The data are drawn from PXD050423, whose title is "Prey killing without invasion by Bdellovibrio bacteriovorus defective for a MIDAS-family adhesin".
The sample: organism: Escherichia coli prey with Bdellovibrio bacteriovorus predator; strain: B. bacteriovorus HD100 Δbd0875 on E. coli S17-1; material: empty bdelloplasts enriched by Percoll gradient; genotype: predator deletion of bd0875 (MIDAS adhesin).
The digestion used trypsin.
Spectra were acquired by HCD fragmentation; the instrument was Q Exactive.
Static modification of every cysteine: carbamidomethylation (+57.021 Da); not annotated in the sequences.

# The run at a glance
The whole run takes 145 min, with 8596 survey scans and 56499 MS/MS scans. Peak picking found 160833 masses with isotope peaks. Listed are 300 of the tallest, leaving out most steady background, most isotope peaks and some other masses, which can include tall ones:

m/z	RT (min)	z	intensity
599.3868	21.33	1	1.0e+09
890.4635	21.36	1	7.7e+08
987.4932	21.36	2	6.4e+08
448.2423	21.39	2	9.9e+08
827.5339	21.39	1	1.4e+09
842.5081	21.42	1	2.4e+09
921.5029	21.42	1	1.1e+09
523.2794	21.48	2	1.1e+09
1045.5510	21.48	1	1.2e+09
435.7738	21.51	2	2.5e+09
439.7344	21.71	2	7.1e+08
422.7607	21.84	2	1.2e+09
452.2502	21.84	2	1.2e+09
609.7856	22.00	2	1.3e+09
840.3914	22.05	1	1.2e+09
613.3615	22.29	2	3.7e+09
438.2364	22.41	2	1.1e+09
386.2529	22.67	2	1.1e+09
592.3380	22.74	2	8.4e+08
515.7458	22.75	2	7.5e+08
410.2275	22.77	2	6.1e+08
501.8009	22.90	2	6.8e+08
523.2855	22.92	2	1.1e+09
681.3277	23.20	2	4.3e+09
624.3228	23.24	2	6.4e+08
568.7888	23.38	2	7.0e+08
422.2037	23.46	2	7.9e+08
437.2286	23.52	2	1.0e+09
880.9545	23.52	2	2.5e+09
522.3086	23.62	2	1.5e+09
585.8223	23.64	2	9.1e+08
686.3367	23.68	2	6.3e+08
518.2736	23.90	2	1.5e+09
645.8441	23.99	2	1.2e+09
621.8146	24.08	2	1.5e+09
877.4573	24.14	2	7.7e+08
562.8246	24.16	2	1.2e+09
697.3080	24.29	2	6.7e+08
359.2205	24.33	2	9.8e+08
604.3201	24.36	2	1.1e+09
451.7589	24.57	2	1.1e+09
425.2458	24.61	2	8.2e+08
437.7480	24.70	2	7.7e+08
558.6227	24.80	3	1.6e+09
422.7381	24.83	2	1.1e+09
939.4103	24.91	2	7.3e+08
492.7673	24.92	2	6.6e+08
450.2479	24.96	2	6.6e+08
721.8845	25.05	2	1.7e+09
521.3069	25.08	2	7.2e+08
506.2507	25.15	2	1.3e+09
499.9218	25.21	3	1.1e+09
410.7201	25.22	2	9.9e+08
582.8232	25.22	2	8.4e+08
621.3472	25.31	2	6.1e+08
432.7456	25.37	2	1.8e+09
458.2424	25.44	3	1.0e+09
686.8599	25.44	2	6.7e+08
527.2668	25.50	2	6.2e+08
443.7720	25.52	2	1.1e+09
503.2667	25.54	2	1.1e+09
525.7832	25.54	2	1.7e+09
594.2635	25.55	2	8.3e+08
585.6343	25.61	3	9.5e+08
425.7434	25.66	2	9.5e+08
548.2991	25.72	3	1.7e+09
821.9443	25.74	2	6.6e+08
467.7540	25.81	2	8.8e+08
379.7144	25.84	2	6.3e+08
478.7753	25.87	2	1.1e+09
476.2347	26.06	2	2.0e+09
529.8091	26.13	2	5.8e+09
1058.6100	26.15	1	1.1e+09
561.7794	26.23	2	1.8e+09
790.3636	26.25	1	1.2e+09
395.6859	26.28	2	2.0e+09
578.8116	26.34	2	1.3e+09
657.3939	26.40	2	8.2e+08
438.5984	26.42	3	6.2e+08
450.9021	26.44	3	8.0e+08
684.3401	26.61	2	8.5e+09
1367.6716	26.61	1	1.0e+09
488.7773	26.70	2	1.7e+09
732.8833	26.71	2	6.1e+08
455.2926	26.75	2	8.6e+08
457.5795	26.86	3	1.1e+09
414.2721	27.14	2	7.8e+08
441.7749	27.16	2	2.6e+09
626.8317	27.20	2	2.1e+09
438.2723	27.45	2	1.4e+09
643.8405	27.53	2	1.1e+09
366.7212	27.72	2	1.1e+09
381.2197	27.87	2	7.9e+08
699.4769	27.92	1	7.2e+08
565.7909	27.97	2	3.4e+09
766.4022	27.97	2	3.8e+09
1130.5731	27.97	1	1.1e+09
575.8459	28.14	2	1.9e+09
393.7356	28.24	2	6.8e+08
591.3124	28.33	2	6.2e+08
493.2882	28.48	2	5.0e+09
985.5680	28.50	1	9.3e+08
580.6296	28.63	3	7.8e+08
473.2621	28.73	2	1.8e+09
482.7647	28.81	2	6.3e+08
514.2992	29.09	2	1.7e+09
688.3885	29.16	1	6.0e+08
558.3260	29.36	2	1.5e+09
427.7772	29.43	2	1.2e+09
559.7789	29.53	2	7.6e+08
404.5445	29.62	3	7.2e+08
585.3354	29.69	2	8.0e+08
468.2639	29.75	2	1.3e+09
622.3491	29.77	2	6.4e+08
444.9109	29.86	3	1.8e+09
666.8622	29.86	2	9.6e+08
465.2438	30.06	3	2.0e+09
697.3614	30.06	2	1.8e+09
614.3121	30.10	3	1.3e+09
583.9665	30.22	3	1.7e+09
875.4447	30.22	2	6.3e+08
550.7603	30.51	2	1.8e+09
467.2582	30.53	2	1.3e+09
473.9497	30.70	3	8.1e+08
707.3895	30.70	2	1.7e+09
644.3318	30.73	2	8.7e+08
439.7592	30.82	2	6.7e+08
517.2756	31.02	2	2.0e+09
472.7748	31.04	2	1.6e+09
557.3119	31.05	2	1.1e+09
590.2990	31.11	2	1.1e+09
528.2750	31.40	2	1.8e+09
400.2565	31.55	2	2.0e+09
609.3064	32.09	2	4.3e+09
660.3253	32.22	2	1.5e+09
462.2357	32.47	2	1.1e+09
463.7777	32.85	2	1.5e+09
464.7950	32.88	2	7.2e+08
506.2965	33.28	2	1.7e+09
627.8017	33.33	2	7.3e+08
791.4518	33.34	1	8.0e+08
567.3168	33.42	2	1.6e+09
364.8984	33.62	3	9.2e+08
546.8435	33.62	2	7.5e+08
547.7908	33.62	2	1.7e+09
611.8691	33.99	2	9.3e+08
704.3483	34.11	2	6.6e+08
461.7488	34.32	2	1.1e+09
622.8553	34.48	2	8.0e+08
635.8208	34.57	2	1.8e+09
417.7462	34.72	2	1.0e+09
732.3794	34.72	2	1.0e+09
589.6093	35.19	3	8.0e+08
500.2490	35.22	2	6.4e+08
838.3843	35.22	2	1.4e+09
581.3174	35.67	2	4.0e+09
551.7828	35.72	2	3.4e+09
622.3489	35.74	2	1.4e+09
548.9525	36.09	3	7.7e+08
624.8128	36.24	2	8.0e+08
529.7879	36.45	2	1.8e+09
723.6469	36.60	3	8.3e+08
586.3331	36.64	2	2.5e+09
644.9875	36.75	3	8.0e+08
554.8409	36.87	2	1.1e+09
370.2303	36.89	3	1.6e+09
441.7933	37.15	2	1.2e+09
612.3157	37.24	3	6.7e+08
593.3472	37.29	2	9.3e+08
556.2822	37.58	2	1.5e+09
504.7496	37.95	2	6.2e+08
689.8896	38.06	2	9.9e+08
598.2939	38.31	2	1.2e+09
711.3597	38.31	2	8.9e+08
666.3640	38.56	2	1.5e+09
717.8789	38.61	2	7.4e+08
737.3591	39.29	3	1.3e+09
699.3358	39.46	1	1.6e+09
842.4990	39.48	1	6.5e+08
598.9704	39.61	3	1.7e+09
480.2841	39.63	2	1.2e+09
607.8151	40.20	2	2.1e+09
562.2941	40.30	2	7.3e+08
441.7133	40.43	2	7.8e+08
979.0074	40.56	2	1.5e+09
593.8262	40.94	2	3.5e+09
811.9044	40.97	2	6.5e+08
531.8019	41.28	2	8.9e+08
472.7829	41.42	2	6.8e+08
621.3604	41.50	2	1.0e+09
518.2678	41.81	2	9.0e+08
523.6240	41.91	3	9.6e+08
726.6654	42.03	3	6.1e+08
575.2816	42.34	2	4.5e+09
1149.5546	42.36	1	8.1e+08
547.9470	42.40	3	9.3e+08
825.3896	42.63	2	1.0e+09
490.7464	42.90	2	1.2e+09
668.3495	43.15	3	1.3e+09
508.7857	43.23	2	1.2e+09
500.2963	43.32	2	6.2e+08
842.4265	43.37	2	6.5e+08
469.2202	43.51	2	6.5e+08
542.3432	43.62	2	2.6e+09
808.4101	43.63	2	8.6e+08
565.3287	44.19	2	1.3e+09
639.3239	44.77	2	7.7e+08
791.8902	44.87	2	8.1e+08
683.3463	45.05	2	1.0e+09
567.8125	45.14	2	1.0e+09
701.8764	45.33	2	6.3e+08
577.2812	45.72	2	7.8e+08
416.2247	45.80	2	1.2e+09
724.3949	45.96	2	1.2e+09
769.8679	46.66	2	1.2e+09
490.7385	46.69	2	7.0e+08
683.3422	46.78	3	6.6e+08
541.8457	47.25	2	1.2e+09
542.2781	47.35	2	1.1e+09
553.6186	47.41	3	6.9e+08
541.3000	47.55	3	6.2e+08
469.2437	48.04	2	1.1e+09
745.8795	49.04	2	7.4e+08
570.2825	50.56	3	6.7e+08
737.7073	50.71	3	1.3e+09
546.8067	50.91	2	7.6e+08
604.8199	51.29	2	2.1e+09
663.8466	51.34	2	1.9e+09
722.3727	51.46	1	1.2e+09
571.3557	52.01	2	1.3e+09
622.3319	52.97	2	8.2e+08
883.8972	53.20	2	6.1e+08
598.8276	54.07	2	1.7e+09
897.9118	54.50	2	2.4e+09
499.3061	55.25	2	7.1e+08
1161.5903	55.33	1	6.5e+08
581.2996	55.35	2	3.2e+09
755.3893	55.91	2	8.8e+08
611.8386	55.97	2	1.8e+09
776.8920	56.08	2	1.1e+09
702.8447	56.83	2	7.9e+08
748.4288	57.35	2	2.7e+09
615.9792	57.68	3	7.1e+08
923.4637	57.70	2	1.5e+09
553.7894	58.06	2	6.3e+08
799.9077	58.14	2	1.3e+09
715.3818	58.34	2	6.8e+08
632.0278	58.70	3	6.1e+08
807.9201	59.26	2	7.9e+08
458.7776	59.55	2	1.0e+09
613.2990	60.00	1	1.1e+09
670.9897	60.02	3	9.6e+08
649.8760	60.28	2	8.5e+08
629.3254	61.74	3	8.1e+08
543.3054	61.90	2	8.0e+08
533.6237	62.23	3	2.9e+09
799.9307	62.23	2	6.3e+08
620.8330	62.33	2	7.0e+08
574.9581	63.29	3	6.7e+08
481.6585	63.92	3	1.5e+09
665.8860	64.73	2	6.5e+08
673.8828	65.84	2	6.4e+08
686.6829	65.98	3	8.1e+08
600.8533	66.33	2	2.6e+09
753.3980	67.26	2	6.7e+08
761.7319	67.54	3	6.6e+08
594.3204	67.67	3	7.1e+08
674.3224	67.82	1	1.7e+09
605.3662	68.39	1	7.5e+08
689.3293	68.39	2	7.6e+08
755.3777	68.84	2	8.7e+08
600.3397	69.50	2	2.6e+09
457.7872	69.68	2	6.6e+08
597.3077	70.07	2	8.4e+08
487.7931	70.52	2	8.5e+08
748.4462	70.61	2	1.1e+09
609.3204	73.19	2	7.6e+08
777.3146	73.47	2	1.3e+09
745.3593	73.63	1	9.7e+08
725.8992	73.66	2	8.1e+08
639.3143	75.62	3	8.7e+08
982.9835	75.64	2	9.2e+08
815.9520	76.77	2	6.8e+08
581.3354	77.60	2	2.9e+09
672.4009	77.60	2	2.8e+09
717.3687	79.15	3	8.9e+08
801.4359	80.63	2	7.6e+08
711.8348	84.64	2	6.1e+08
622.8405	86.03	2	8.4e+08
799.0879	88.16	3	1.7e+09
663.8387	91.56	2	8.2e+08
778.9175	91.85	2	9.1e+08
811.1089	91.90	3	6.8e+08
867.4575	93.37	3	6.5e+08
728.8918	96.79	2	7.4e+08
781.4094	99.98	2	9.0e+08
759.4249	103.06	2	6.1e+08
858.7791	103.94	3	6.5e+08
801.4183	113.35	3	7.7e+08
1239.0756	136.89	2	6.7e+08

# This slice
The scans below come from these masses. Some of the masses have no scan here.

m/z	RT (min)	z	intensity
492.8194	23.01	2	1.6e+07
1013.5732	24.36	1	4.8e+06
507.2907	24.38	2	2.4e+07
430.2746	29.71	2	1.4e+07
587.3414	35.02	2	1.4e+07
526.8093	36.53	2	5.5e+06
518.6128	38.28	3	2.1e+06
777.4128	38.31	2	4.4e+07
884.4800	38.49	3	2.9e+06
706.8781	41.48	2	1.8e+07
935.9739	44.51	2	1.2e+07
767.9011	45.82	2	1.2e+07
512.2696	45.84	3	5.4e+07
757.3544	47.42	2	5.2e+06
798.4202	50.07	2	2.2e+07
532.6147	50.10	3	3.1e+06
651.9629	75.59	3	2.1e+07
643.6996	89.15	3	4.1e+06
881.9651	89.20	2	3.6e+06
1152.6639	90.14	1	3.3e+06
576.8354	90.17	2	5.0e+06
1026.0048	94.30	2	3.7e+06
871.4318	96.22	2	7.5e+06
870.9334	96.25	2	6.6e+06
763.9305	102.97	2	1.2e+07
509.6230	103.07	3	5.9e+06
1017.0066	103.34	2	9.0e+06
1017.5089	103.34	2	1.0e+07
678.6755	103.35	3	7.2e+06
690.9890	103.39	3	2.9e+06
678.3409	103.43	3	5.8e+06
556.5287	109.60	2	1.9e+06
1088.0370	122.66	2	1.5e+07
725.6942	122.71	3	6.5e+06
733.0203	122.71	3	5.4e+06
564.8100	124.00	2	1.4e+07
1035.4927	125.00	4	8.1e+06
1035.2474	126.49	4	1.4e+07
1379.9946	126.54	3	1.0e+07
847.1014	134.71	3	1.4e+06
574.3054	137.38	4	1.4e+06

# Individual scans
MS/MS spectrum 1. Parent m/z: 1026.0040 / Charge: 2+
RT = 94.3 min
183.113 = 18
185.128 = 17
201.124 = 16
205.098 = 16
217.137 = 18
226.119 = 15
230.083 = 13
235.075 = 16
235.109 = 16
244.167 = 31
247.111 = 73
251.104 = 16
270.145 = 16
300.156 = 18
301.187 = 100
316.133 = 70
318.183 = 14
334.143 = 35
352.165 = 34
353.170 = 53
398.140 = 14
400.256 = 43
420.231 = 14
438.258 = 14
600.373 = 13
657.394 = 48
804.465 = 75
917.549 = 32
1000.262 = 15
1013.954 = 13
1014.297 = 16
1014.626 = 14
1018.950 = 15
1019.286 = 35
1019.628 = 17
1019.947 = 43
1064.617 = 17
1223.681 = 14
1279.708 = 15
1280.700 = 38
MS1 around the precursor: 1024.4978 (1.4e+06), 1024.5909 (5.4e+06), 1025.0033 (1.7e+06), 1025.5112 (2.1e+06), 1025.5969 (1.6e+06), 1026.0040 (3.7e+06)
Matches:
  VM[+15.9949]SYSDAGSAFIFGSLVGPK selected as M+2 (confidence 99%)
What each peak is:
b2-CH4SO 183.11
int. SL 201.12
int. FG 205.10
int. M[+15.9949]S 235.08
y2 244.17
b2 247.11
int. SY 251.10
b3-CH4SO 270.15
y3 301.19
b3-H2O 316.13
int. IFG 318.18
b3 334.14
int. M[+15.9949]SY 398.14
y4 400.26
y6 600.37
y7 657.39
y8 804.47
y9 917.55
y10 1064.62
y13 1279.71

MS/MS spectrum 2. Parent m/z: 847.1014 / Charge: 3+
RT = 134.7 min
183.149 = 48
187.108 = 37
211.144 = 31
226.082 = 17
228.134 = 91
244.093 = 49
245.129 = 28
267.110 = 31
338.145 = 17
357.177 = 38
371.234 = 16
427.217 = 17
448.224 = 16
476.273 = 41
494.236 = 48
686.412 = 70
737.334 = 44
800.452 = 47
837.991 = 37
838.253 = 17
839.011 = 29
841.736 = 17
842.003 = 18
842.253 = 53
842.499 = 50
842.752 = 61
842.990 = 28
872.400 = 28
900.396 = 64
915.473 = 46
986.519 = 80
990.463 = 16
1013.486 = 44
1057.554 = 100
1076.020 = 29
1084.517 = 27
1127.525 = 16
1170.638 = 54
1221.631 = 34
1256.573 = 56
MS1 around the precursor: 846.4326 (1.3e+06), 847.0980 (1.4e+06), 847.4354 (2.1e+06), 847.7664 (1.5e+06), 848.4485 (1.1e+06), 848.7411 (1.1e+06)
Matches:
  EHAGVWGYLNELLAADNPISELK (confidence 99%)
What each peak is:
int. PI-CO 183.15
int. PI 211.14
int. NE-H2O 226.08
int. LN 228.13
int. NE 244.09
b2 267.11
b3 338.15
int. LNE 357.18
y3-H2O 371.23
int. PISE 427.22
y4 476.27
b5 494.24
y6 686.41
b7 737.33
y7 800.45
a8 872.40
b8 900.40
y8 915.47
y9 986.52
b9 1013.49
y10 1057.55
b20^2+ 1076.02
b10 1127.53
y11 1170.64
b11 1256.57

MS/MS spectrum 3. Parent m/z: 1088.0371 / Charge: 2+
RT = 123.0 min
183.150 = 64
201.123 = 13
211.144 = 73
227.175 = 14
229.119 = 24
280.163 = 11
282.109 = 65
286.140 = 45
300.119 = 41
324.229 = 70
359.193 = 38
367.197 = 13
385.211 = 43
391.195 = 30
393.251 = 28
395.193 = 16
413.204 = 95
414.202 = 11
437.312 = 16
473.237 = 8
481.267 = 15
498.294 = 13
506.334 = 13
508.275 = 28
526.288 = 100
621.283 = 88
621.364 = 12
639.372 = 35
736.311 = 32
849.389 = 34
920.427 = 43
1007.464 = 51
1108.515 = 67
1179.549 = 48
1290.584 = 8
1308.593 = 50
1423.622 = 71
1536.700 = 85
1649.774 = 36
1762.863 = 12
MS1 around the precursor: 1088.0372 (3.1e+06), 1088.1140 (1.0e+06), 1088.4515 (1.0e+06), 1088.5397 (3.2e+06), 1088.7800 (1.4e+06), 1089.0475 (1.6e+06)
Matches:
  DSPILILDEATSALDTESER (confidence 99%)
What each peak is:
int. PI-CO 183.15
int. LD-CO 201.12
int. PI 211.14
int. IL 227.18
int. LD 229.12
b3-H2O 282.11
b3 300.12
int. PIL 324.23
a4 385.21
y3 391.20
b4-H2O 395.19
b4 413.20
int. PILI 437.31
a5 498.29
b5-H2O 508.28
b5 526.29
y5 621.28
b6-H2O 621.36
b6 639.37
y6 736.31
y7 849.39
y8 920.43
y9 1007.46
y10 1108.52
y11 1179.55
y12-H2O 1290.58
y12 1308.59
y13 1423.62
y14 1536.70
y15 1649.77
y16 1762.86

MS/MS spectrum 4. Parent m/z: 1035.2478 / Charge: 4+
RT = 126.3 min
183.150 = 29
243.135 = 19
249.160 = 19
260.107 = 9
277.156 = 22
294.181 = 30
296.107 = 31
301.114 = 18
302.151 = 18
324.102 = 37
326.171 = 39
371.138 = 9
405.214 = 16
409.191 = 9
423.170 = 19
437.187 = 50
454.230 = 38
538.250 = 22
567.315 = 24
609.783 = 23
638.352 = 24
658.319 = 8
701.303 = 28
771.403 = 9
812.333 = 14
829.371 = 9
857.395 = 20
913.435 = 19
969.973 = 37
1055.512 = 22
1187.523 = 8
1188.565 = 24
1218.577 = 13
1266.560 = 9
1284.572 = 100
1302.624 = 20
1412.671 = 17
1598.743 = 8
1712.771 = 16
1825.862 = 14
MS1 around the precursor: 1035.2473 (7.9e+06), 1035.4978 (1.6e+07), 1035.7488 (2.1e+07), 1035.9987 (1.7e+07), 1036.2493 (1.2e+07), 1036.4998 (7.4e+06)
Matches:
  GFPIDQLATDSNYLEVCYILLNGEKPTQEQYDEFK (confidence 90%)
What each peak is:
int. LE 243.14
int. VC 260.11
y2-NH3 277.16
y2 294.18
int. CY-CO 296.11
int. NGE 301.11
b3 302.15
int. CY 324.10
int. PID 326.17
y3-H2O 405.21
int. VCY 423.17
int. CYI 437.19
int. PIDQ 454.23
y4 538.25
int. PIDQL 567.32
int. PIDQLA 638.35
b6 658.32
b7 771.40
y6 829.37
y15^2+ 913.44
y16^2+ 969.97
y9 1187.52
y10-H2O 1266.56
y10 1284.57
y11 1412.67
y13 1598.74
y14 1712.77
y15 1825.86

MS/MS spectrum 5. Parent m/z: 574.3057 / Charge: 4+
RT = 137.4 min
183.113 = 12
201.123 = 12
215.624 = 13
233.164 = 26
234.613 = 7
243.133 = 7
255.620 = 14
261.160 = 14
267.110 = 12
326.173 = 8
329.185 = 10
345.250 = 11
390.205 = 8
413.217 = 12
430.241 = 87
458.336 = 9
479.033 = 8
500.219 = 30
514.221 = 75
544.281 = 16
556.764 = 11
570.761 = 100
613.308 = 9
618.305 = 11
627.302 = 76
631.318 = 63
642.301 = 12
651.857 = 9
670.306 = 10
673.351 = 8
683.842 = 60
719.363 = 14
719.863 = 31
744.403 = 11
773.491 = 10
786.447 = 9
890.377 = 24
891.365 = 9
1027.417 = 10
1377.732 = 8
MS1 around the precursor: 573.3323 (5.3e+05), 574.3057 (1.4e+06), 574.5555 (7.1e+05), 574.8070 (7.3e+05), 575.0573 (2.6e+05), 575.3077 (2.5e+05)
Matches:
  HEFM[+15.9949]TVEHLLLALLSNPSAR (confidence 99%)
What each peak is:
int. TV-H2O 183.11
int. TV 201.12
y4^2+ 215.62
b2 267.11
y4-NH3 413.22
y4 430.24
b8^2+ 514.22
y5 544.28
b9^2+ 570.76
y6-H2O 613.31
b10-H2O^2+ 618.31
b10^2+ 627.30
y6 631.32
b11^2+ 683.84
b12^2+ 719.36
y7 744.40
b7 890.38
b8 1027.42

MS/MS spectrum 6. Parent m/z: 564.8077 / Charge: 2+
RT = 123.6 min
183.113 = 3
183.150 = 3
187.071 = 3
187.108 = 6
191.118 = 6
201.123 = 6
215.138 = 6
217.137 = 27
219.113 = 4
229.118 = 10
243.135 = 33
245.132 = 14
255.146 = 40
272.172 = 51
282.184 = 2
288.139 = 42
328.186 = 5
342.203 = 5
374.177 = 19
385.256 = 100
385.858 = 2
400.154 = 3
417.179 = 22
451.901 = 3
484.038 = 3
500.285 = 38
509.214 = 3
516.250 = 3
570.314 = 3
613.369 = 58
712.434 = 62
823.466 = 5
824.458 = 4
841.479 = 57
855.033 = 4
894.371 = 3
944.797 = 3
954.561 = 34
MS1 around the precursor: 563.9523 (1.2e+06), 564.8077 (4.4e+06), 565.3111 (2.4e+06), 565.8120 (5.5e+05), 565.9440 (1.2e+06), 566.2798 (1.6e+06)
Matches:
  ESIWEVLPR (confidence 80%)
What each peak is:
int. SI-H2O 183.11
int. SI 201.12
int. EV 229.12
y2-NH3 255.15
y2 272.17
int. EVL 342.20
y3 385.26
y8^2+ 500.29
b4 516.25
y5 613.37

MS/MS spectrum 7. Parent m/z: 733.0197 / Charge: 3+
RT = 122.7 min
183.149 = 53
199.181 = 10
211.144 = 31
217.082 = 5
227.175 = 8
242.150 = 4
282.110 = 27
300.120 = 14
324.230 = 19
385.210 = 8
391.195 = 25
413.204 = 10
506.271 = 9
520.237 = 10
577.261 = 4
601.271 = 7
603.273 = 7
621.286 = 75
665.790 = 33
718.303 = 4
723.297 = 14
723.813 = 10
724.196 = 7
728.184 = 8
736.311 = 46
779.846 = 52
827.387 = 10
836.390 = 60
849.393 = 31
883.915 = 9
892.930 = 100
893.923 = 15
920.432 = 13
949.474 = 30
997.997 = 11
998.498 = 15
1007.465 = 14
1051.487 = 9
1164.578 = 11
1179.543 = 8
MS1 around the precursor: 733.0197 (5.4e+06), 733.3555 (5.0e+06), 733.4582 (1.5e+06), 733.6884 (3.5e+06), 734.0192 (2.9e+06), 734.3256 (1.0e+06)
Compared with scan 3, the neutral mass is about 21.98 Da heavier. Recurring here: that scan's b4, y3, y5, y6, y7, y8, y9 and y11.
Matches:
  DSPILILDEATSALDTESER plus a sodium ion in place of a proton (+21.982 Da), site not determined (confidence 90%)
What each peak is:
int. PI-CO 183.15
int. IL-CO 199.18
int. PI 211.14
int. DT 217.08
int. IL 227.18
b3-H2O 282.11
b3 300.12
int. PIL 324.23
a4 385.21
y3 391.20
b4 413.20
y4 520.24
y5-H2O 603.27
y5 621.29
y6-H2O 718.30
y13^2+ 723.30
y6 736.31
y14^2+ 779.85
y15-H2O^2+ 827.39
y15^2+ 836.39
y7 849.39
y16-H2O^2+ 883.92
y16^2+ 892.93
y8 920.43
y17^2+ 949.47
y18^2+ 998.00
y18^2+ iso1 998.50
y9 1007.47
y11 1179.54

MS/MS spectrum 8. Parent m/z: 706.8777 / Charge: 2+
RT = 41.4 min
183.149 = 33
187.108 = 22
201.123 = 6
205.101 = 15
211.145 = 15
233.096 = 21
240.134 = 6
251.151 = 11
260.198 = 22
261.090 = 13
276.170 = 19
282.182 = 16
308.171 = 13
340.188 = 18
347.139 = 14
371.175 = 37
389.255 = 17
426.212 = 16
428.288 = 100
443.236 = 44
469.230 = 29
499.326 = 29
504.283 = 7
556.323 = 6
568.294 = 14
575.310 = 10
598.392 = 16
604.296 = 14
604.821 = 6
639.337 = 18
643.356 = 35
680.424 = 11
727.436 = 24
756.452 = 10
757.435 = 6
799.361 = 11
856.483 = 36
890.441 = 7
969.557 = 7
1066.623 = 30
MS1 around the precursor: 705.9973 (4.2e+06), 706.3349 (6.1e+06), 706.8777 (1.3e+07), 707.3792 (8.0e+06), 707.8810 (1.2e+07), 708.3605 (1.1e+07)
Matches:
  SVCPIEEVAPAIK (confidence 99%)
What each peak is:
b2 187.11
int. APA 240.13
y2 260.20
int. PAI 282.18
int. PIE 340.19
b3 347.14
int. CPI 371.18
y4 428.29
int. PIEE 469.23
y5 499.33
y6 598.39
y11-H2O^2+ 604.82
int. PIEEVA 639.34
y7 727.44
y8 856.48
y9 969.56
y10 1066.62

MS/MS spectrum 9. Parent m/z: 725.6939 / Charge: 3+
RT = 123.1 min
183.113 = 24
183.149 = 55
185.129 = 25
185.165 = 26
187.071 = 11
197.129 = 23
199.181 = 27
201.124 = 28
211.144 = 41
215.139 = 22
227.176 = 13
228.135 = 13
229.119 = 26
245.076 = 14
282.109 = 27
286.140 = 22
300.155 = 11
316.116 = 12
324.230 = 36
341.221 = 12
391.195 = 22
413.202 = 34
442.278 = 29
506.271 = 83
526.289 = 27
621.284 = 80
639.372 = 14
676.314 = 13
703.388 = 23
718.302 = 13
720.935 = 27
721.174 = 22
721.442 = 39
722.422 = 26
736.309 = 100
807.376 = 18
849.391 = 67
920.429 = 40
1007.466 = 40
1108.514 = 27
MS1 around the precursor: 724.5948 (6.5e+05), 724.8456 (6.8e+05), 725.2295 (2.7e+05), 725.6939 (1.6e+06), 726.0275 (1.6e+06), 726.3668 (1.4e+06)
Same neutral mass as scan 3, in a different charge state and at about the same time. Shared peaks include scan 3's b6, y3, y5, y6, y7, y8, y9 and y10.
Matches:
  DSPILILDEATSALDTESER (confidence 99%)
What each peak is:
int. PI-CO 183.15
int. AL 185.13
int. IL-CO 199.18
int. LD-CO 201.12
int. PI 211.14
int. IL 227.18
int. LD 229.12
int. DE 245.08
b3-H2O 282.11
int. ALD 300.16
int. DEA 316.12
int. PIL 324.23
y3 391.20
b4 413.20
b5 526.29
y5 621.28
b6 639.37
y6-H2O 718.30
y6 736.31
y7 849.39
y8 920.43
y9 1007.47
y10 1108.51

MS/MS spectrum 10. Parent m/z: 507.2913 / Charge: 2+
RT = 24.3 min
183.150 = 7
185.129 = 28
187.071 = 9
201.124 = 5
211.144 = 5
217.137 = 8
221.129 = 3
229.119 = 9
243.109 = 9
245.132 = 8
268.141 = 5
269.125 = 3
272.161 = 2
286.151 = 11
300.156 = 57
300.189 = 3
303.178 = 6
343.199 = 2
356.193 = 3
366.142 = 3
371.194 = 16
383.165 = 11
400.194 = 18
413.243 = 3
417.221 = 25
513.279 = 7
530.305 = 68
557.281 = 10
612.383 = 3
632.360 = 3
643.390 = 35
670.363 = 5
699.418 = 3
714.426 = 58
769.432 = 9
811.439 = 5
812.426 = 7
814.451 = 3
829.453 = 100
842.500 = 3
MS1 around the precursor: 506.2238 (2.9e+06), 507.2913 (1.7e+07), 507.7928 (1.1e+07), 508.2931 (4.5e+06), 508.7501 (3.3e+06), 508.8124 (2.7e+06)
Matches:
  AIDAIINQR (confidence 99%)
What each peak is:
b2 185.13
int. DA 187.07
int. ID-CO 201.12
int. ID 229.12
int. NQ 243.11
a3 272.16
y2-NH3 286.15
b3 300.16
y2 303.18
a4 343.20
int. INQ 356.19
b4 371.19
y3-NH3 400.19
int. IDAI 413.24
y3 417.22
y4-NH3 513.28
y4 530.31
y5 643.39
y6 714.43
y7-H2O 811.44
y7-NH3 812.43
y7 829.45

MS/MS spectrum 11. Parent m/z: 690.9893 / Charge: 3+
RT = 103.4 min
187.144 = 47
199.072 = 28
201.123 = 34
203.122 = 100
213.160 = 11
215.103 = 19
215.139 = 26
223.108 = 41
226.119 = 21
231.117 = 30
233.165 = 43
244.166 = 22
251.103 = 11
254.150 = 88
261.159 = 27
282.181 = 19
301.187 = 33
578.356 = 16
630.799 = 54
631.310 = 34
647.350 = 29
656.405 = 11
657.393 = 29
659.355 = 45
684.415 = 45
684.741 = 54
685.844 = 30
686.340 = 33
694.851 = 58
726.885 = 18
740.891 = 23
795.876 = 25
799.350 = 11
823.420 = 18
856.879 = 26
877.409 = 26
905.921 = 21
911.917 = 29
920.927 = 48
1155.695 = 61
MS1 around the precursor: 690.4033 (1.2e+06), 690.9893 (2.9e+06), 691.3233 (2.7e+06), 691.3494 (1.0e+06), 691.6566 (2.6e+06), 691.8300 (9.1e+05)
Matches:
  VMSYSDAGSAFIFGSLVGPK plus a calcium ion in place of two protons (+37.947 Da), site not determined (confidence 40%)
What each peak is:
a2 203.12
b2 231.12
y2 244.17
int. VGP 254.15
y3 301.19
y7 657.39
y16^2+ 795.88
y17^2+ 877.41
y18-H2O^2+ 911.92
y18^2+ 920.93

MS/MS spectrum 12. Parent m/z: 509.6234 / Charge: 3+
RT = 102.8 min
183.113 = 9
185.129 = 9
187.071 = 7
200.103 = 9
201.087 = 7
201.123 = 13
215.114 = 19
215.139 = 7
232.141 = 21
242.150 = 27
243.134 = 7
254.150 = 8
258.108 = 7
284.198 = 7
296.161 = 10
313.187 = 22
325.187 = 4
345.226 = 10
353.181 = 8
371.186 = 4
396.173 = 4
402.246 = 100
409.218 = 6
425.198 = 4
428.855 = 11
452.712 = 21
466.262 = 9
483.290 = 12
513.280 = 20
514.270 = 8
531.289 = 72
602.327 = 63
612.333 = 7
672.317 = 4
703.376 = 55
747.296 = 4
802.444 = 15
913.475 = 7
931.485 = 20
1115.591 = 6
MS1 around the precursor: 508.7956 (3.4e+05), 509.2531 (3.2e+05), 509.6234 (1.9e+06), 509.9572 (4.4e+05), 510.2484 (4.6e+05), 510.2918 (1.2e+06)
Matches:
  GIIQAIEVTAEGIGR (confidence 99%)
What each peak is:
int. VT-H2O 183.11
int. AI 185.13
int. EG 187.07
int. QA 200.10
int. AE 201.09
int. VT 201.12
y2-NH3 215.11
int. IE-CO 215.14
y2 232.14
int. IQ 242.15
int. IE 243.13
int. AEG 258.11
b3 284.20
int. IQA 313.19
y3 345.23
y4 402.25
b5-NH3 466.26
b5 483.29
y5-H2O 513.28
y5 531.29
y6 602.33
y7 703.38
y8 802.44
y9-H2O 913.48
y9 931.49

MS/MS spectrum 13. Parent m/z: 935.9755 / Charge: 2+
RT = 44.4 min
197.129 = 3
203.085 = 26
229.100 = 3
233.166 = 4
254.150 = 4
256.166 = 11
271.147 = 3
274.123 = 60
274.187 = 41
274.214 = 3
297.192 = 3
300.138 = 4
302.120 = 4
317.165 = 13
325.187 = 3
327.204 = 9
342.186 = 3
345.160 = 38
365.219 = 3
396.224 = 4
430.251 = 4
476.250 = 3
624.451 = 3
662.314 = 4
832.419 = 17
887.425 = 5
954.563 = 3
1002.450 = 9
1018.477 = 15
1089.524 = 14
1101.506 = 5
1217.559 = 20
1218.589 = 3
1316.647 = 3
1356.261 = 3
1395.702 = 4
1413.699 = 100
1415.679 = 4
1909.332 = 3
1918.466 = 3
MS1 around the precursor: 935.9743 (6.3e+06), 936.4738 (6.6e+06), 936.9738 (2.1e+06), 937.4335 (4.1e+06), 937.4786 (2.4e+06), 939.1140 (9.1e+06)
Matches:
  AMAAIPVGAAGEGIGESDVR (confidence 99%)
What each peak is:
int. PV 197.13
b2 203.09
int. PVG 254.15
int. AAI 256.17
b3 274.12
y2 274.19
a4 317.17
int. PVGA 325.19
b4 345.16
int. PVGAA 396.22
y4 476.25
y6 662.31
y8 832.42
y10 1018.48
y11 1089.52
y14 1316.65
b16 1395.70
y15 1413.70

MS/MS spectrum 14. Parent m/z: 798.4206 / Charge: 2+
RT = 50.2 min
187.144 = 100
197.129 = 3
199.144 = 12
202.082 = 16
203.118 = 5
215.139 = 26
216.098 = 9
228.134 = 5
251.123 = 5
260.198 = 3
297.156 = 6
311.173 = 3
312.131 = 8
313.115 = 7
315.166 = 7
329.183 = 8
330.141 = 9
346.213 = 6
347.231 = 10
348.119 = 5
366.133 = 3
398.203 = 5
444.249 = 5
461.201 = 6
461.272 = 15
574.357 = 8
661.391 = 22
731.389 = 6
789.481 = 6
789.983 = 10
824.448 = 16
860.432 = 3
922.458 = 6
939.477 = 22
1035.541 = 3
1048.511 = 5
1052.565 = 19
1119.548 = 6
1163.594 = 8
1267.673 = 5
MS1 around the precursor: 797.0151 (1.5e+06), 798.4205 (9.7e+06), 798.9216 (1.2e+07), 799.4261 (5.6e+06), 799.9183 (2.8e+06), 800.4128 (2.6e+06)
Matches:
  TINSQLDYSLNSLK (confidence 99%)
What each peak is:
a2 187.14
b2-H2O 197.13
int. NS 202.08
b2 215.14
int. SQ 216.10
int. IN 228.13
y2 260.20
int. INS-H2O 297.16
b3-H2O 311.17
int. NSQ-H2O 312.13
int. INS 315.17
b3 329.18
int. NSQ 330.14
y3 347.23
int. DYS-H2O 348.12
int. DYS 366.13
b4-H2O 398.20
y4-NH3 444.25
y4 461.27
y5 574.36
y6 661.39
y7 824.45
y8-NH3 922.46
y8 939.48
y9-NH3 1035.54
y9 1052.57
y10-NH3 1163.59
y11 1267.67

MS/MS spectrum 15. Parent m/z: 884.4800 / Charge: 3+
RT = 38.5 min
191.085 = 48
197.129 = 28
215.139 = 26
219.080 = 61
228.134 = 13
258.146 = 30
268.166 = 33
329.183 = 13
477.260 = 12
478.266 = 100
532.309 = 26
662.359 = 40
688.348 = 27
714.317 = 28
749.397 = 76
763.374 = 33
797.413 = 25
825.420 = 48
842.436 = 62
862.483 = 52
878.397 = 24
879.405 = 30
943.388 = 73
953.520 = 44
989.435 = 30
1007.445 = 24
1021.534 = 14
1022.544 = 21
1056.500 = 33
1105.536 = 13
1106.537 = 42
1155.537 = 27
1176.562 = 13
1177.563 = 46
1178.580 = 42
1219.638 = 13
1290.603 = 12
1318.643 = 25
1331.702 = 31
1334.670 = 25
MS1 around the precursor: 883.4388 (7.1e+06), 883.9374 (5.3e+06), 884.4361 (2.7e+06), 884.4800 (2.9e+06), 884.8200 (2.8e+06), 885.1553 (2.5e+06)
Matches:
  RFQQAGHKPVALVGGATGLIGDPSFK (confidence 60%)
What each peak is:
b8^2+ 477.26
y4 478.27
b6 688.35
b7 825.42
b8 953.52
y13 1219.64
Looks chimeric with: ARNEQDGGDLVYFQGHISPGVYAR (3+), giving b6 714.32, y7 749.40, y8 862.48, b9 943.39, y12 1331.70

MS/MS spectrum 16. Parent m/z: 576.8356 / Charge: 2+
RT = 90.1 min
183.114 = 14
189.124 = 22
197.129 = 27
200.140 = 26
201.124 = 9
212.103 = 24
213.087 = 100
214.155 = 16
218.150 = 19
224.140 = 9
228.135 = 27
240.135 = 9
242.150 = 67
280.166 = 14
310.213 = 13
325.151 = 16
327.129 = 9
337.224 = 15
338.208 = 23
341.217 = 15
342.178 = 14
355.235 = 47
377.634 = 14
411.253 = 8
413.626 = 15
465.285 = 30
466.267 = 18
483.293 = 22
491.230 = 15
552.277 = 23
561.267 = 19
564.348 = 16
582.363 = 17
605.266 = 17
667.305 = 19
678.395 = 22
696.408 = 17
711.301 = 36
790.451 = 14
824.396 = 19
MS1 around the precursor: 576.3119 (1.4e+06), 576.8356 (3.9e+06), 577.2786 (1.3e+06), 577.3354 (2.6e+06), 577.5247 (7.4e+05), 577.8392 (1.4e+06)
Matches:
  QLIQVNPDIL (confidence 99%)
What each peak is:
a2 214.16
b2-H2O 224.14
b2 242.15
int. NPD 327.13
b3-H2O 337.22
b3-NH3 338.21
int. IQV 341.22
int. QVN 342.18
b3 355.24
b4-H2O 465.29
b4-NH3 466.27
b4 483.29
b5-H2O 564.35
b5 582.36
b6-H2O 678.40
b6 696.41

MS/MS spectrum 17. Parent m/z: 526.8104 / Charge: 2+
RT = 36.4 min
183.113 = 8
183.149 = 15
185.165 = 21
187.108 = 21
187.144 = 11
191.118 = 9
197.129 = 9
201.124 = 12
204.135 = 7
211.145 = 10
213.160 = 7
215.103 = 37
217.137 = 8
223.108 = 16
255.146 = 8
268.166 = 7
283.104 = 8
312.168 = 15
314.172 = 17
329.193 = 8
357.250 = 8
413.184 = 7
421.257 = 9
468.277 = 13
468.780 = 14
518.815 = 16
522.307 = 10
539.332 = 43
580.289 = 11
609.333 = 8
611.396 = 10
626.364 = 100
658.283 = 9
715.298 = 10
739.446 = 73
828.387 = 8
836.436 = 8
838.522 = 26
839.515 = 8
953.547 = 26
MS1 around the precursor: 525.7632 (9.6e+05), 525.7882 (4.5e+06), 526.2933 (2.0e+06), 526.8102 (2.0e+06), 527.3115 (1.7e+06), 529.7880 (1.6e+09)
Matches:
  VDVISPLGPR (confidence 99%)
What each peak is:
int. IS-H2O 183.11
int. PL-CO 183.15
int. VI-CO 185.17
a2 187.11
int. IS 201.12
int. PL 211.15
int. VI 213.16
b2 215.10
y2-NH3 255.15
int. PLG 268.17
y3-NH3 312.17
b3 314.17
y3 329.19
y9-H2O^2+ 468.28
y9-H2O^2+ iso1 468.78
y5-NH3 522.31
y5 539.33
y6-NH3 609.33
y6 626.36
y7 739.45
y8 838.52
y9 953.55

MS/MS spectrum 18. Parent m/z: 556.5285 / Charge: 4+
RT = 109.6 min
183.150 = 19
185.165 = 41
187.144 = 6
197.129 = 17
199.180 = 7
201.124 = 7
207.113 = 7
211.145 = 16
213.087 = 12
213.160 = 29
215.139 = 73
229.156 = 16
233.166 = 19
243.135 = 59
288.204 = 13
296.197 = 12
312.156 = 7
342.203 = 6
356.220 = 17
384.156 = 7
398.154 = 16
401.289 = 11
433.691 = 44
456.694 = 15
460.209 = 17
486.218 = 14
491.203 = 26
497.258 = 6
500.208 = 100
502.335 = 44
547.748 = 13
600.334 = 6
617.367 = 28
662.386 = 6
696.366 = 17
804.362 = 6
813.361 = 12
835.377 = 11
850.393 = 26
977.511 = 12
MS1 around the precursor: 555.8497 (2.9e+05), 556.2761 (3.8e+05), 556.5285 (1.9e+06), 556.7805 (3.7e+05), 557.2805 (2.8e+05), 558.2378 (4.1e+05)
Matches:
  IEIVVPDDIVDTCVDTIIR + a calcium ion in place of two protons (+37.947 Da) (site open) (confidence 40%)
What each peak is:
a2 215.14
b2 243.14
y2 288.20
int. VVP 296.20
int. VPD 312.16
int. EIV 342.20
b3 356.22
y3 401.29
y4 502.34
y5-NH3 600.33
y5 617.37
y14^2+ 835.38
y8 977.51

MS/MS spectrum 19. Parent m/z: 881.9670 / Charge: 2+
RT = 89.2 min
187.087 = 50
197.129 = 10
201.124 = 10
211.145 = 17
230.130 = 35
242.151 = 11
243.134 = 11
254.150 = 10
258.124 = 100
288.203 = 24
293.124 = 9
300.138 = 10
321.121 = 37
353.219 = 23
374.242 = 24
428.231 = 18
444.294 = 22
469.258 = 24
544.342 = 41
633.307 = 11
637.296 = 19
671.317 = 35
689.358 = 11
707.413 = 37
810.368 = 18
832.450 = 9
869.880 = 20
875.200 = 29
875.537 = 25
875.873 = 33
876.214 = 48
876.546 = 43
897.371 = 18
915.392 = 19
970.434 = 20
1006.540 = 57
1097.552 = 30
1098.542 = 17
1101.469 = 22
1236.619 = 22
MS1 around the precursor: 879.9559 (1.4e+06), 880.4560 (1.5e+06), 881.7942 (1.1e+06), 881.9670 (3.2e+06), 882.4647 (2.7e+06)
Matches:
  AWLGVTEPAMYGINLK (confidence 90%)
What each peak is:
a2 230.13
b2 258.12
int. PAM 300.14
y3 374.24
b4 428.23
y5 544.34
int. PAMYGI 633.31
y6 707.41
y9 1006.54
y11 1236.62

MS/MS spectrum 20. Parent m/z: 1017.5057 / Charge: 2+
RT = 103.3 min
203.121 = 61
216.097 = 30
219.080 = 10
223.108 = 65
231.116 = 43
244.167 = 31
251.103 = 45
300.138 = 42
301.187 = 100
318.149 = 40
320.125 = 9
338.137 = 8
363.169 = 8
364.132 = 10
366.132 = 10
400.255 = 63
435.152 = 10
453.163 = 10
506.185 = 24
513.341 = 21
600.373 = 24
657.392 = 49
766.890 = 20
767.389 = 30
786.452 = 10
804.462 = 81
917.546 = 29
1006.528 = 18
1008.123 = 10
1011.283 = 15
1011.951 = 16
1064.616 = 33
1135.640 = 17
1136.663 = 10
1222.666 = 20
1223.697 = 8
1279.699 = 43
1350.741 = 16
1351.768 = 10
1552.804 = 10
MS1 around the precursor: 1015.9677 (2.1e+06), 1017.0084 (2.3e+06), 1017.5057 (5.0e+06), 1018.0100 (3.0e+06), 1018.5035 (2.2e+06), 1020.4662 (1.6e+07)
Matches:
  VMSYSDAGSAFIFGSLVGPK selected as M+1 (confidence 99%)
What each peak is:
a2 203.12
int. AGS 216.10
int. MS 219.08
int. SY-CO 223.11
b2 231.12
y2 244.17
int. SY 251.10
b3-H2O 300.14
y3 301.19
b3 318.15
int. SYS-H2O 320.13
int. SYS 338.14
int. GSAF 363.17
int. YSD 366.13
y4 400.26
int. SYSD 453.16
y5 513.34
y6 600.37
y7 657.39
y8-H2O 786.45
y8 804.46
y9 917.55
y10 1064.62
y11 1135.64
y13 1279.70
y14 1350.74
y16 1552.80

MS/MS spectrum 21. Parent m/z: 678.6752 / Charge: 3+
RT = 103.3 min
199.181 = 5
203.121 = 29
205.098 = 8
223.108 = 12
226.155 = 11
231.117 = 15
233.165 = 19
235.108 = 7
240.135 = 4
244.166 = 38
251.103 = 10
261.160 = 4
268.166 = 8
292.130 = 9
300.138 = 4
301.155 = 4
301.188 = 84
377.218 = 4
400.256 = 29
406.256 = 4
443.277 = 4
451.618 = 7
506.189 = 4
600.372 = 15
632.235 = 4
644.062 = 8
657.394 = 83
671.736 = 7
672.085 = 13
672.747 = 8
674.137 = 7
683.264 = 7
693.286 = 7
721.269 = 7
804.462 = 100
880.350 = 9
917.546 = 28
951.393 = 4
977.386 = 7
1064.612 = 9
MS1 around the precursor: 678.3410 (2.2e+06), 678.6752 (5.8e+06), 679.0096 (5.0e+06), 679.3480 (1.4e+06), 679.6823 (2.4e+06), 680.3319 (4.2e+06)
Matches:
  VMSYSDAGSAFIFGSLVGPK selected as M+1 (confidence 99%)
What each peak is:
a2 203.12
int. FG 205.10
int. SY-CO 223.11
y2-H2O 226.16
b2 231.12
int. FI-CO 233.17
y2 244.17
int. SY 251.10
int. FI 261.16
int. FGS 292.13
b3-H2O 300.14
y3 301.19
y4 400.26
y6 600.37
y7 657.39
y8 804.46
b9-H2O 880.35
y9 917.55
b10-H2O 951.39
y10 1064.61

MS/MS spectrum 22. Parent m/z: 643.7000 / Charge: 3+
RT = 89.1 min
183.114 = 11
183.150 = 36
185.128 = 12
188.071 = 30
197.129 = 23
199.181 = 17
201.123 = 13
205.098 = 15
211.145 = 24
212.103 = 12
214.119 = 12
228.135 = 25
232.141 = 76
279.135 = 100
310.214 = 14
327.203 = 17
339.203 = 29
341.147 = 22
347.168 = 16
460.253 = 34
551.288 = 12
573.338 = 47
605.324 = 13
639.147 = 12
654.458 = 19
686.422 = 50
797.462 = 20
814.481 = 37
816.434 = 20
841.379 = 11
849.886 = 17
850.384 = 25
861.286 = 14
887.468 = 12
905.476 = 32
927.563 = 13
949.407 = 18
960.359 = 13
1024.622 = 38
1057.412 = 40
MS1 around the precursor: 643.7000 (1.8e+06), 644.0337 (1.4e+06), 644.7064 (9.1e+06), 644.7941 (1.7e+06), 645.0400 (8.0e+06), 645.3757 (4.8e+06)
Matches:
  KLDTFQTAPLQLILDGR (confidence 99%)
What each peak is:
int. PL-CO 183.15
int. PL 211.15
y2 232.14
b3-H2O 339.20
y3 347.17
y4 460.25
y5 573.34
y6 686.42
y7 814.48
b7-H2O 816.43
b8-H2O 887.47
b8 905.48
y8 927.56
y9 1024.62

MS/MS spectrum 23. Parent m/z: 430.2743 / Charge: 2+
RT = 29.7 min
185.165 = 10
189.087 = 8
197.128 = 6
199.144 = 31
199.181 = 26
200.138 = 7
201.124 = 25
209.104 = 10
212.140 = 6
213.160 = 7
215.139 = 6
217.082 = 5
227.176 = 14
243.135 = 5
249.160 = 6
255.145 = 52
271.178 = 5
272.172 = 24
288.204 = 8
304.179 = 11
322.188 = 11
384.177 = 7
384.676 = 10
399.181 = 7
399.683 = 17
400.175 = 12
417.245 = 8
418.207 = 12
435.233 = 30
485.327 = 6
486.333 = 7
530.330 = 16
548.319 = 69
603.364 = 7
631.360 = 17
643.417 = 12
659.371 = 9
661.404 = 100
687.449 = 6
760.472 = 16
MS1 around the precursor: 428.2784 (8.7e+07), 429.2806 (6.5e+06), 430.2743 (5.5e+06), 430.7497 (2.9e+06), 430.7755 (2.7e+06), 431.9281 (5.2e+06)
Matches:
  VVILYPR (confidence 99%)
What each peak is:
int. VI-CO 185.17
b2 199.14
int. IL-CO 199.18
int. VI 213.16
int. IL 227.18
y2-NH3 255.15
y2 272.17
y3-NH3 418.21
y3 435.23
y4 548.32
y5 661.40
y6 760.47

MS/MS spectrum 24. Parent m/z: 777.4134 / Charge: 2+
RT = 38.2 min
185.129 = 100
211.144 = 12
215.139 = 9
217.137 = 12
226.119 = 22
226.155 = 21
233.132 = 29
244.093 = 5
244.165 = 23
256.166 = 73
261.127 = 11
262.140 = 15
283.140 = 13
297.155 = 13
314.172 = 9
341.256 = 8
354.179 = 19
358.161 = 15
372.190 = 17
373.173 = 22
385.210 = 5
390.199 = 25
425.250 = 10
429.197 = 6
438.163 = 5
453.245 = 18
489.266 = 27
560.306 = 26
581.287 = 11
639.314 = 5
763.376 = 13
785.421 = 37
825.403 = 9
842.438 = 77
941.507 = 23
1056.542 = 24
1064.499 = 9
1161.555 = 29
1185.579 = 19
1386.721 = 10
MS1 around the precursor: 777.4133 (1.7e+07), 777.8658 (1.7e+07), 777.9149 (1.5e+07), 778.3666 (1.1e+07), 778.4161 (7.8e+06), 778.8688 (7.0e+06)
Matches:
  ALALEDVGPQAVQDK (confidence 99%)
What each peak is:
b2 185.13
int. PQ 226.12
int. QD 244.09
b3 256.17
y2 262.14
int. GPQ 283.14
int. PQA 297.16
int. ALE 314.17
int. GPQA 354.18
int. LED 358.16
y3-H2O 372.19
y3-NH3 373.17
y3 390.20
int. ALED 429.20
y4 489.27
y5 560.31
int. PQAVQD 639.31
y7 785.42
y8 842.44
y9 941.51
y10 1056.54
y11 1185.58

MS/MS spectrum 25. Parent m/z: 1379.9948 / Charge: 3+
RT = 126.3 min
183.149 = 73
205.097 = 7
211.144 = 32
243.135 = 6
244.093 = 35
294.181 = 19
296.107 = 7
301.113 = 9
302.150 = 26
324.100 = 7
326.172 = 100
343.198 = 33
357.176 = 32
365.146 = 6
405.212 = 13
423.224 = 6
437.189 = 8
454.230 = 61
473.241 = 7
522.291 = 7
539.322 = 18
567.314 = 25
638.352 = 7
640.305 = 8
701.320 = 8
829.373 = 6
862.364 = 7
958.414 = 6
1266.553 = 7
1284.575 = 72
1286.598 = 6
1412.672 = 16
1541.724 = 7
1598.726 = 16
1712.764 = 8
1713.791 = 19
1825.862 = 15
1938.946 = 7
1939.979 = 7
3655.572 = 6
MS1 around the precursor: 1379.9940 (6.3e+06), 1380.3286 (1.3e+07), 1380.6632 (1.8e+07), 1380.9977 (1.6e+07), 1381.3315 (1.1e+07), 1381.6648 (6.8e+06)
Same neutral mass as scan 4, in a different charge state and at about the same time. Recurring here: that scan's b3, y2, y6, y10, y11, y13, y14 and y15.
Matches:
  GFPIDQLATDSNYLEVCYILLNGEKPTQEQYDEFK (confidence 90%)
What each peak is:
b2 205.10
y2 294.18
int. NGE 301.11
b3 302.15
int. PID 326.17
int. IDQ 357.18
int. SNY 365.15
y3-H2O 405.21
y3 423.22
int. PIDQ 454.23
int. FPID 473.24
int. PIDQL 567.31
int. PIDQLA 638.35
b6-H2O 640.31
y5 701.32
y6 829.37
y7 958.41
y10-H2O 1266.55
y10 1284.58
y11 1412.67
y12 1541.72
y13 1598.73
y14 1712.76
y15 1825.86
y16 1938.95

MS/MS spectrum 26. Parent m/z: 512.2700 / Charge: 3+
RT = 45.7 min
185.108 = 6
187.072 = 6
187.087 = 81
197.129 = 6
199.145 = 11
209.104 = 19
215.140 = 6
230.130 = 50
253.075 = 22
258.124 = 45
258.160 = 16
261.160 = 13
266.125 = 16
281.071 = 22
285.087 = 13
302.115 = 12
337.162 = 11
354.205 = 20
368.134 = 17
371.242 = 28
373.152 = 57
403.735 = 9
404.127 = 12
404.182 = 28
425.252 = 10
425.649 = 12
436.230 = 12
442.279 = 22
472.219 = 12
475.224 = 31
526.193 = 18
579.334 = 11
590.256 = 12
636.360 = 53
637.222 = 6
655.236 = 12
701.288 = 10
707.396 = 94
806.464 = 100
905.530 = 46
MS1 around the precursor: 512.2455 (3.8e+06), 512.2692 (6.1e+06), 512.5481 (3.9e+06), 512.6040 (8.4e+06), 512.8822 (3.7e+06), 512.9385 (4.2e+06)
Matches:
  AWDAWVVAGHAPVR (confidence 99%)
What each peak is:
int. DA 187.07
int. PV 197.13
int. VV 199.15
int. HA 209.10
a2 230.13
b2 258.12
int. AGH 266.13
int. WD 302.12
int. AGHA 337.16
y7^2+ 354.21
y3 371.24
b3 373.15
y8^2+ 403.74
y4-NH3 425.25
y4 442.28
int. DAWV 472.22
y5 579.33
y6 636.36
y7 707.40
y8 806.46
y9 905.53

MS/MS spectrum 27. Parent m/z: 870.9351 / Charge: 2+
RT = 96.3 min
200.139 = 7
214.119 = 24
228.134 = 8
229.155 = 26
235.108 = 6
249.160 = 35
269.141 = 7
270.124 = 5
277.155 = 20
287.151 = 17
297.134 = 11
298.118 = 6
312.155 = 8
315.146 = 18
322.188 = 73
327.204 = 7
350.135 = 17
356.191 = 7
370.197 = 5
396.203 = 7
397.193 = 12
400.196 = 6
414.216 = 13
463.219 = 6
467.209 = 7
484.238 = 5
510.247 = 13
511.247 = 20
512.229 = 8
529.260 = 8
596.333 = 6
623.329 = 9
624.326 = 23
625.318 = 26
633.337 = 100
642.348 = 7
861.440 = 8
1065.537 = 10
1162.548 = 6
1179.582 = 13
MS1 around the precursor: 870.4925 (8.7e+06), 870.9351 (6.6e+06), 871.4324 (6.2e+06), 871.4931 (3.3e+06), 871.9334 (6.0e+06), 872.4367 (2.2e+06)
Matches:
  IYADVNGFLDPVDFR (confidence 99%)
What each peak is:
int. VN 214.12
int. YA 235.11
a2 249.16
b2 277.16
int. DPV 312.16
y2 322.19
int. YAD 350.14
b4 463.22
y5 633.34
y7 861.44
y9 1065.54
y10-NH3 1162.55
y10 1179.58

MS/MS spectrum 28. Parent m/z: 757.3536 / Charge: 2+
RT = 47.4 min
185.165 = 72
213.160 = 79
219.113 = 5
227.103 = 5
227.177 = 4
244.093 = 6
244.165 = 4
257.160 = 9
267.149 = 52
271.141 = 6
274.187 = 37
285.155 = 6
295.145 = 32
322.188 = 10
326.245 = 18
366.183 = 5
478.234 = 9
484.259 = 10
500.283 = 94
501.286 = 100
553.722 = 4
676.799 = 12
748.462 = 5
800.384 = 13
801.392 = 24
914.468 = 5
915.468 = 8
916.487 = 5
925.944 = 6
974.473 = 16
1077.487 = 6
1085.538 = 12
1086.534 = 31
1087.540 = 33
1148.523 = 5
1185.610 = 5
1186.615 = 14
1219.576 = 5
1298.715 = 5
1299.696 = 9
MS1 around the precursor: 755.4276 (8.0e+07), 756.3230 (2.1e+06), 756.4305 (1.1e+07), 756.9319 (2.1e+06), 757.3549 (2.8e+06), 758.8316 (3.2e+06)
Matches:
  FFAAGADLNEMAEK (confidence 90%)
What each peak is:
a2 267.15
b2 295.15
b3 366.18
y4 478.23
y10 1077.49
y11 1148.52
y12 1219.58

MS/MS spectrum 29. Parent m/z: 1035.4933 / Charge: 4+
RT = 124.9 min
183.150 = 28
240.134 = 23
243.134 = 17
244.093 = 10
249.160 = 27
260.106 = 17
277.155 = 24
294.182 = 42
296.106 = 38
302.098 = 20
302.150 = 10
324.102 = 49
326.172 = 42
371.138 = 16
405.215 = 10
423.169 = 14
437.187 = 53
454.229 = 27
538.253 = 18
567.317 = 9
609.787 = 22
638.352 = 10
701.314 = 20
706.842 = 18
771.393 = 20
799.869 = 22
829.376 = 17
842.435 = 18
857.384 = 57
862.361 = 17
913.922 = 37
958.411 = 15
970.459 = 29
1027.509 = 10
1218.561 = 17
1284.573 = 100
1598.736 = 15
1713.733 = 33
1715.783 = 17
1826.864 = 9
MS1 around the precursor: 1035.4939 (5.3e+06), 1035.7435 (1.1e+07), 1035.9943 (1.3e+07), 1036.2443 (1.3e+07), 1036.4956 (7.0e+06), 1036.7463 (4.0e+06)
Compared with scan 25, the neutral mass is about 0.98 Da heavier. Shared peaks include scan 25's b3, y2, y5, y6, y7, y10 and y13. Shifted by that mass: scan 25's y14 to 1713.73, y15 to 1826.86.
Matches:
  GFPIDQLATDSNYLEVCYILLN[+0.9840]GEKPTQEQYDEFK (confidence 90%)
What each peak is:
int. LE 243.13
int. DQ 244.09
int. VC 260.11
y2-NH3 277.16
y2 294.18
int. CY-CO 296.11
int. N[+0.9840]GE 302.10
b3 302.15
int. CY 324.10
int. PID 326.17
y3-H2O 405.22
int. VCY 423.17
int. CYI 437.19
int. PIDQ 454.23
y4 538.25
int. PIDQL 567.32
int. PIDQLA 638.35
y5 701.31
y11^2+ 706.84
b7 771.39
y13^2+ 799.87
y6 829.38
b8 842.44
y14^2+ 857.38
y15^2+ 913.92
y7 958.41
y16^2+ 970.46
y10 1284.57
y13 1598.74
y14 1713.73
y15 1826.86

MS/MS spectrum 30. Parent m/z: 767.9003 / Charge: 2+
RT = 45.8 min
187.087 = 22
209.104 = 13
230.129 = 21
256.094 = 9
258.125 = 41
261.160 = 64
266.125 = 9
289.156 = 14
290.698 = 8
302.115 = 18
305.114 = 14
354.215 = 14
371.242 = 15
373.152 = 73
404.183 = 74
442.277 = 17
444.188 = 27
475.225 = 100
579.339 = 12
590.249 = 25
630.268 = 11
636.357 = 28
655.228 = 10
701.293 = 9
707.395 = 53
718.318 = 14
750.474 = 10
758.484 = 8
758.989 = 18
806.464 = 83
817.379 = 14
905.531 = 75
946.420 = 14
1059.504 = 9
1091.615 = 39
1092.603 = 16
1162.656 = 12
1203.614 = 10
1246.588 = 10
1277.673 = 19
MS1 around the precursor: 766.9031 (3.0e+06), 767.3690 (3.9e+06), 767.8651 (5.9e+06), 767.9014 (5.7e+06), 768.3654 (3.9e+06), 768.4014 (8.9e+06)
The same neutral mass as scan 26, at another charge and at about the same time. The peaks in common include that scan's b3, y3, y4, y5, y6, y7, y8 and y9.
Matches:
  AWDAWVVAGHAPVR (confidence 99%)
What each peak is:
int. HA 209.10
a2 230.13
b2 258.13
int. AGH 266.13
int. WD 302.12
y3-NH3 354.22
y3 371.24
b3 373.15
y4 442.28
b4 444.19
y5 579.34
b5 630.27
y6 636.36
y7 707.40
y8 806.46
y9 905.53
y10 1091.62
y11 1162.66
y12 1277.67

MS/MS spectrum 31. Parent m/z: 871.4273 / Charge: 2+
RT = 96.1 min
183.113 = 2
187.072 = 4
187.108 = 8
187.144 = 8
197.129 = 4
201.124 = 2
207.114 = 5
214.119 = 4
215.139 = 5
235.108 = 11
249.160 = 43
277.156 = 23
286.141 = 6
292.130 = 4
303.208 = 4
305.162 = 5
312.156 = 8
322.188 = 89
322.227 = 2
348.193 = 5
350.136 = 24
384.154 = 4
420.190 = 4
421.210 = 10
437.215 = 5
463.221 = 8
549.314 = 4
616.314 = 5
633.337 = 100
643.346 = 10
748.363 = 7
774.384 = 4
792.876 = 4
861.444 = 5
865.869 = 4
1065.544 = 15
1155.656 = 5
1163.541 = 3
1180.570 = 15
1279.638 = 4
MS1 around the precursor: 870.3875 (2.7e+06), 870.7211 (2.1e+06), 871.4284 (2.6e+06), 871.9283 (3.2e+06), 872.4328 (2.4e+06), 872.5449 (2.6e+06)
Compared with scan 27, this peptide measures about 0.98 Da heavier. Shared peaks include that scan's b2, b4, y2, y5, y7 and y9. Moved by the same mass: scan 27's y10 to 1180.57.
Matches:
  IYADVN[+0.9840]GFLDPVDFR (confidence 99%)
What each peak is:
int. AD 187.07
int. PV 197.13
int. YA-CO 207.11
int. YA 235.11
a2 249.16
b2 277.16
int. ADV 286.14
y2-NH3 305.16
int. DPV 312.16
y2 322.19
b3 348.19
int. YAD 350.14
y3-NH3 420.19
y3 437.22
b4 463.22
y5-NH3 616.31
y5 633.34
y6 748.36
y7 861.44
y9 1065.54
y10-NH3 1163.54
y10 1180.57
y11 1279.64

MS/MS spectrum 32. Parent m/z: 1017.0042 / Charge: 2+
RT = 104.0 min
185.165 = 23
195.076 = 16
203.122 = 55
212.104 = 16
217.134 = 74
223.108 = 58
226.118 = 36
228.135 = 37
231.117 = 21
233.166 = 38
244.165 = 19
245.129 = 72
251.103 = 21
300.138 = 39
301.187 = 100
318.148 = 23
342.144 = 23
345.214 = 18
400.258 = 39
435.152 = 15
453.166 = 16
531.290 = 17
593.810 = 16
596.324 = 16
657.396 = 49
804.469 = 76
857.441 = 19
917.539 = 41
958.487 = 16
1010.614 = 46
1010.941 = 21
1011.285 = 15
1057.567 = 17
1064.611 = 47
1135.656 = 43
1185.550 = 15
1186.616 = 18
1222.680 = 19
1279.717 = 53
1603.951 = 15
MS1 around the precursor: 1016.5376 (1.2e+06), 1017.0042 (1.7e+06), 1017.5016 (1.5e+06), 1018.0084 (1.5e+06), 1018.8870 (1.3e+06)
Matches:
  VMSYSDAGSAFIFGSLVGPK (confidence 98%)
What each peak is:
a2 203.12
int. SY-CO 223.11
b2 231.12
y2 244.17
int. SY 251.10
b3-H2O 300.14
y3 301.19
b3 318.15
y4 400.26
y7 657.40
y8 804.47
y9 917.54
y10 1064.61
y11 1135.66
y12 1222.68
y13 1279.72

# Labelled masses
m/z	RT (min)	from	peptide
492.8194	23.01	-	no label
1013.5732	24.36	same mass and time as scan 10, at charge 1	AIDAIINQR
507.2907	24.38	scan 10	AIDAIINQR
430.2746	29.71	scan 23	VVILYPR
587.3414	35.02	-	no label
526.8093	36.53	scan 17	VDVISPLGPR
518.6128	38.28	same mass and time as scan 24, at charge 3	ALALEDVGPQAVQDK
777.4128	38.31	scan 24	ALALEDVGPQAVQDK
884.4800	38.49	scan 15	RFQQAGHKPVALVGGATGLIGDPSFK (uncertain)
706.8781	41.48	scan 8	SVCPIEEVAPAIK
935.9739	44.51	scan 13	AMAAIPVGAAGEGIGESDVR
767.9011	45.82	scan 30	AWDAWVVAGHAPVR
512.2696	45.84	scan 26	AWDAWVVAGHAPVR
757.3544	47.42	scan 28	FFAAGADLNEMAEK
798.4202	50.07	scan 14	TINSQLDYSLNSLK
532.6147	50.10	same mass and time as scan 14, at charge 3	TINSQLDYSLNSLK
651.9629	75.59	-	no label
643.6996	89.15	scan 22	KLDTFQTAPLQLILDGR
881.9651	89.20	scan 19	AWLGVTEPAMYGINLK
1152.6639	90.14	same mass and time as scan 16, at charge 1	QLIQVNPDIL
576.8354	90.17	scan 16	QLIQVNPDIL
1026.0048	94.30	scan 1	VM[+15.9949]SYSDAGSAFIFGSLVGPK selected as M+2
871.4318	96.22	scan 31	IYADVN[+0.9840]GFLDPVDFR
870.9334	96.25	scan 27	IYADVNGFLDPVDFR
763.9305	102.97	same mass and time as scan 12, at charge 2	GIIQAIEVTAEGIGR
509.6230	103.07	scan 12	GIIQAIEVTAEGIGR
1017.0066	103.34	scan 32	VMSYSDAGSAFIFGSLVGPK
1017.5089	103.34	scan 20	VMSYSDAGSAFIFGSLVGPK selected as M+1
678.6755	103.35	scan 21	VMSYSDAGSAFIFGSLVGPK selected as M+1
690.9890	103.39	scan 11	VMSYSDAGSAFIFGSLVGPK + a calcium ion in place of two protons (+37.947 Da) (site open) (only a guess)
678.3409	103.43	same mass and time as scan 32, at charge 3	VMSYSDAGSAFIFGSLVGPK
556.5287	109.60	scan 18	IEIVVPDDIVDTCVDTIIR and a calcium ion in place of two protons (+37.947 Da), position not fixed by the fragments (only a guess)
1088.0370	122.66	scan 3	DSPILILDEATSALDTESER
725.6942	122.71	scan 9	DSPILILDEATSALDTESER
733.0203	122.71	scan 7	DSPILILDEATSALDTESER + a sodium ion in place of a proton (+21.982 Da) (site open)
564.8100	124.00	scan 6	ESIWEVLPR (uncertain)
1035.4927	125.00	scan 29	GFPIDQLATDSNYLEVCYILLN[+0.9840]GEKPTQEQYDEFK
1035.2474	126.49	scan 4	GFPIDQLATDSNYLEVCYILLNGEKPTQEQYDEFK
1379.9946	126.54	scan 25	GFPIDQLATDSNYLEVCYILLNGEKPTQEQYDEFK
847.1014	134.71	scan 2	EHAGVWGYLNELLAADNPISELK
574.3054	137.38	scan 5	HEFM[+15.9949]TVEHLLLALLSNPSAR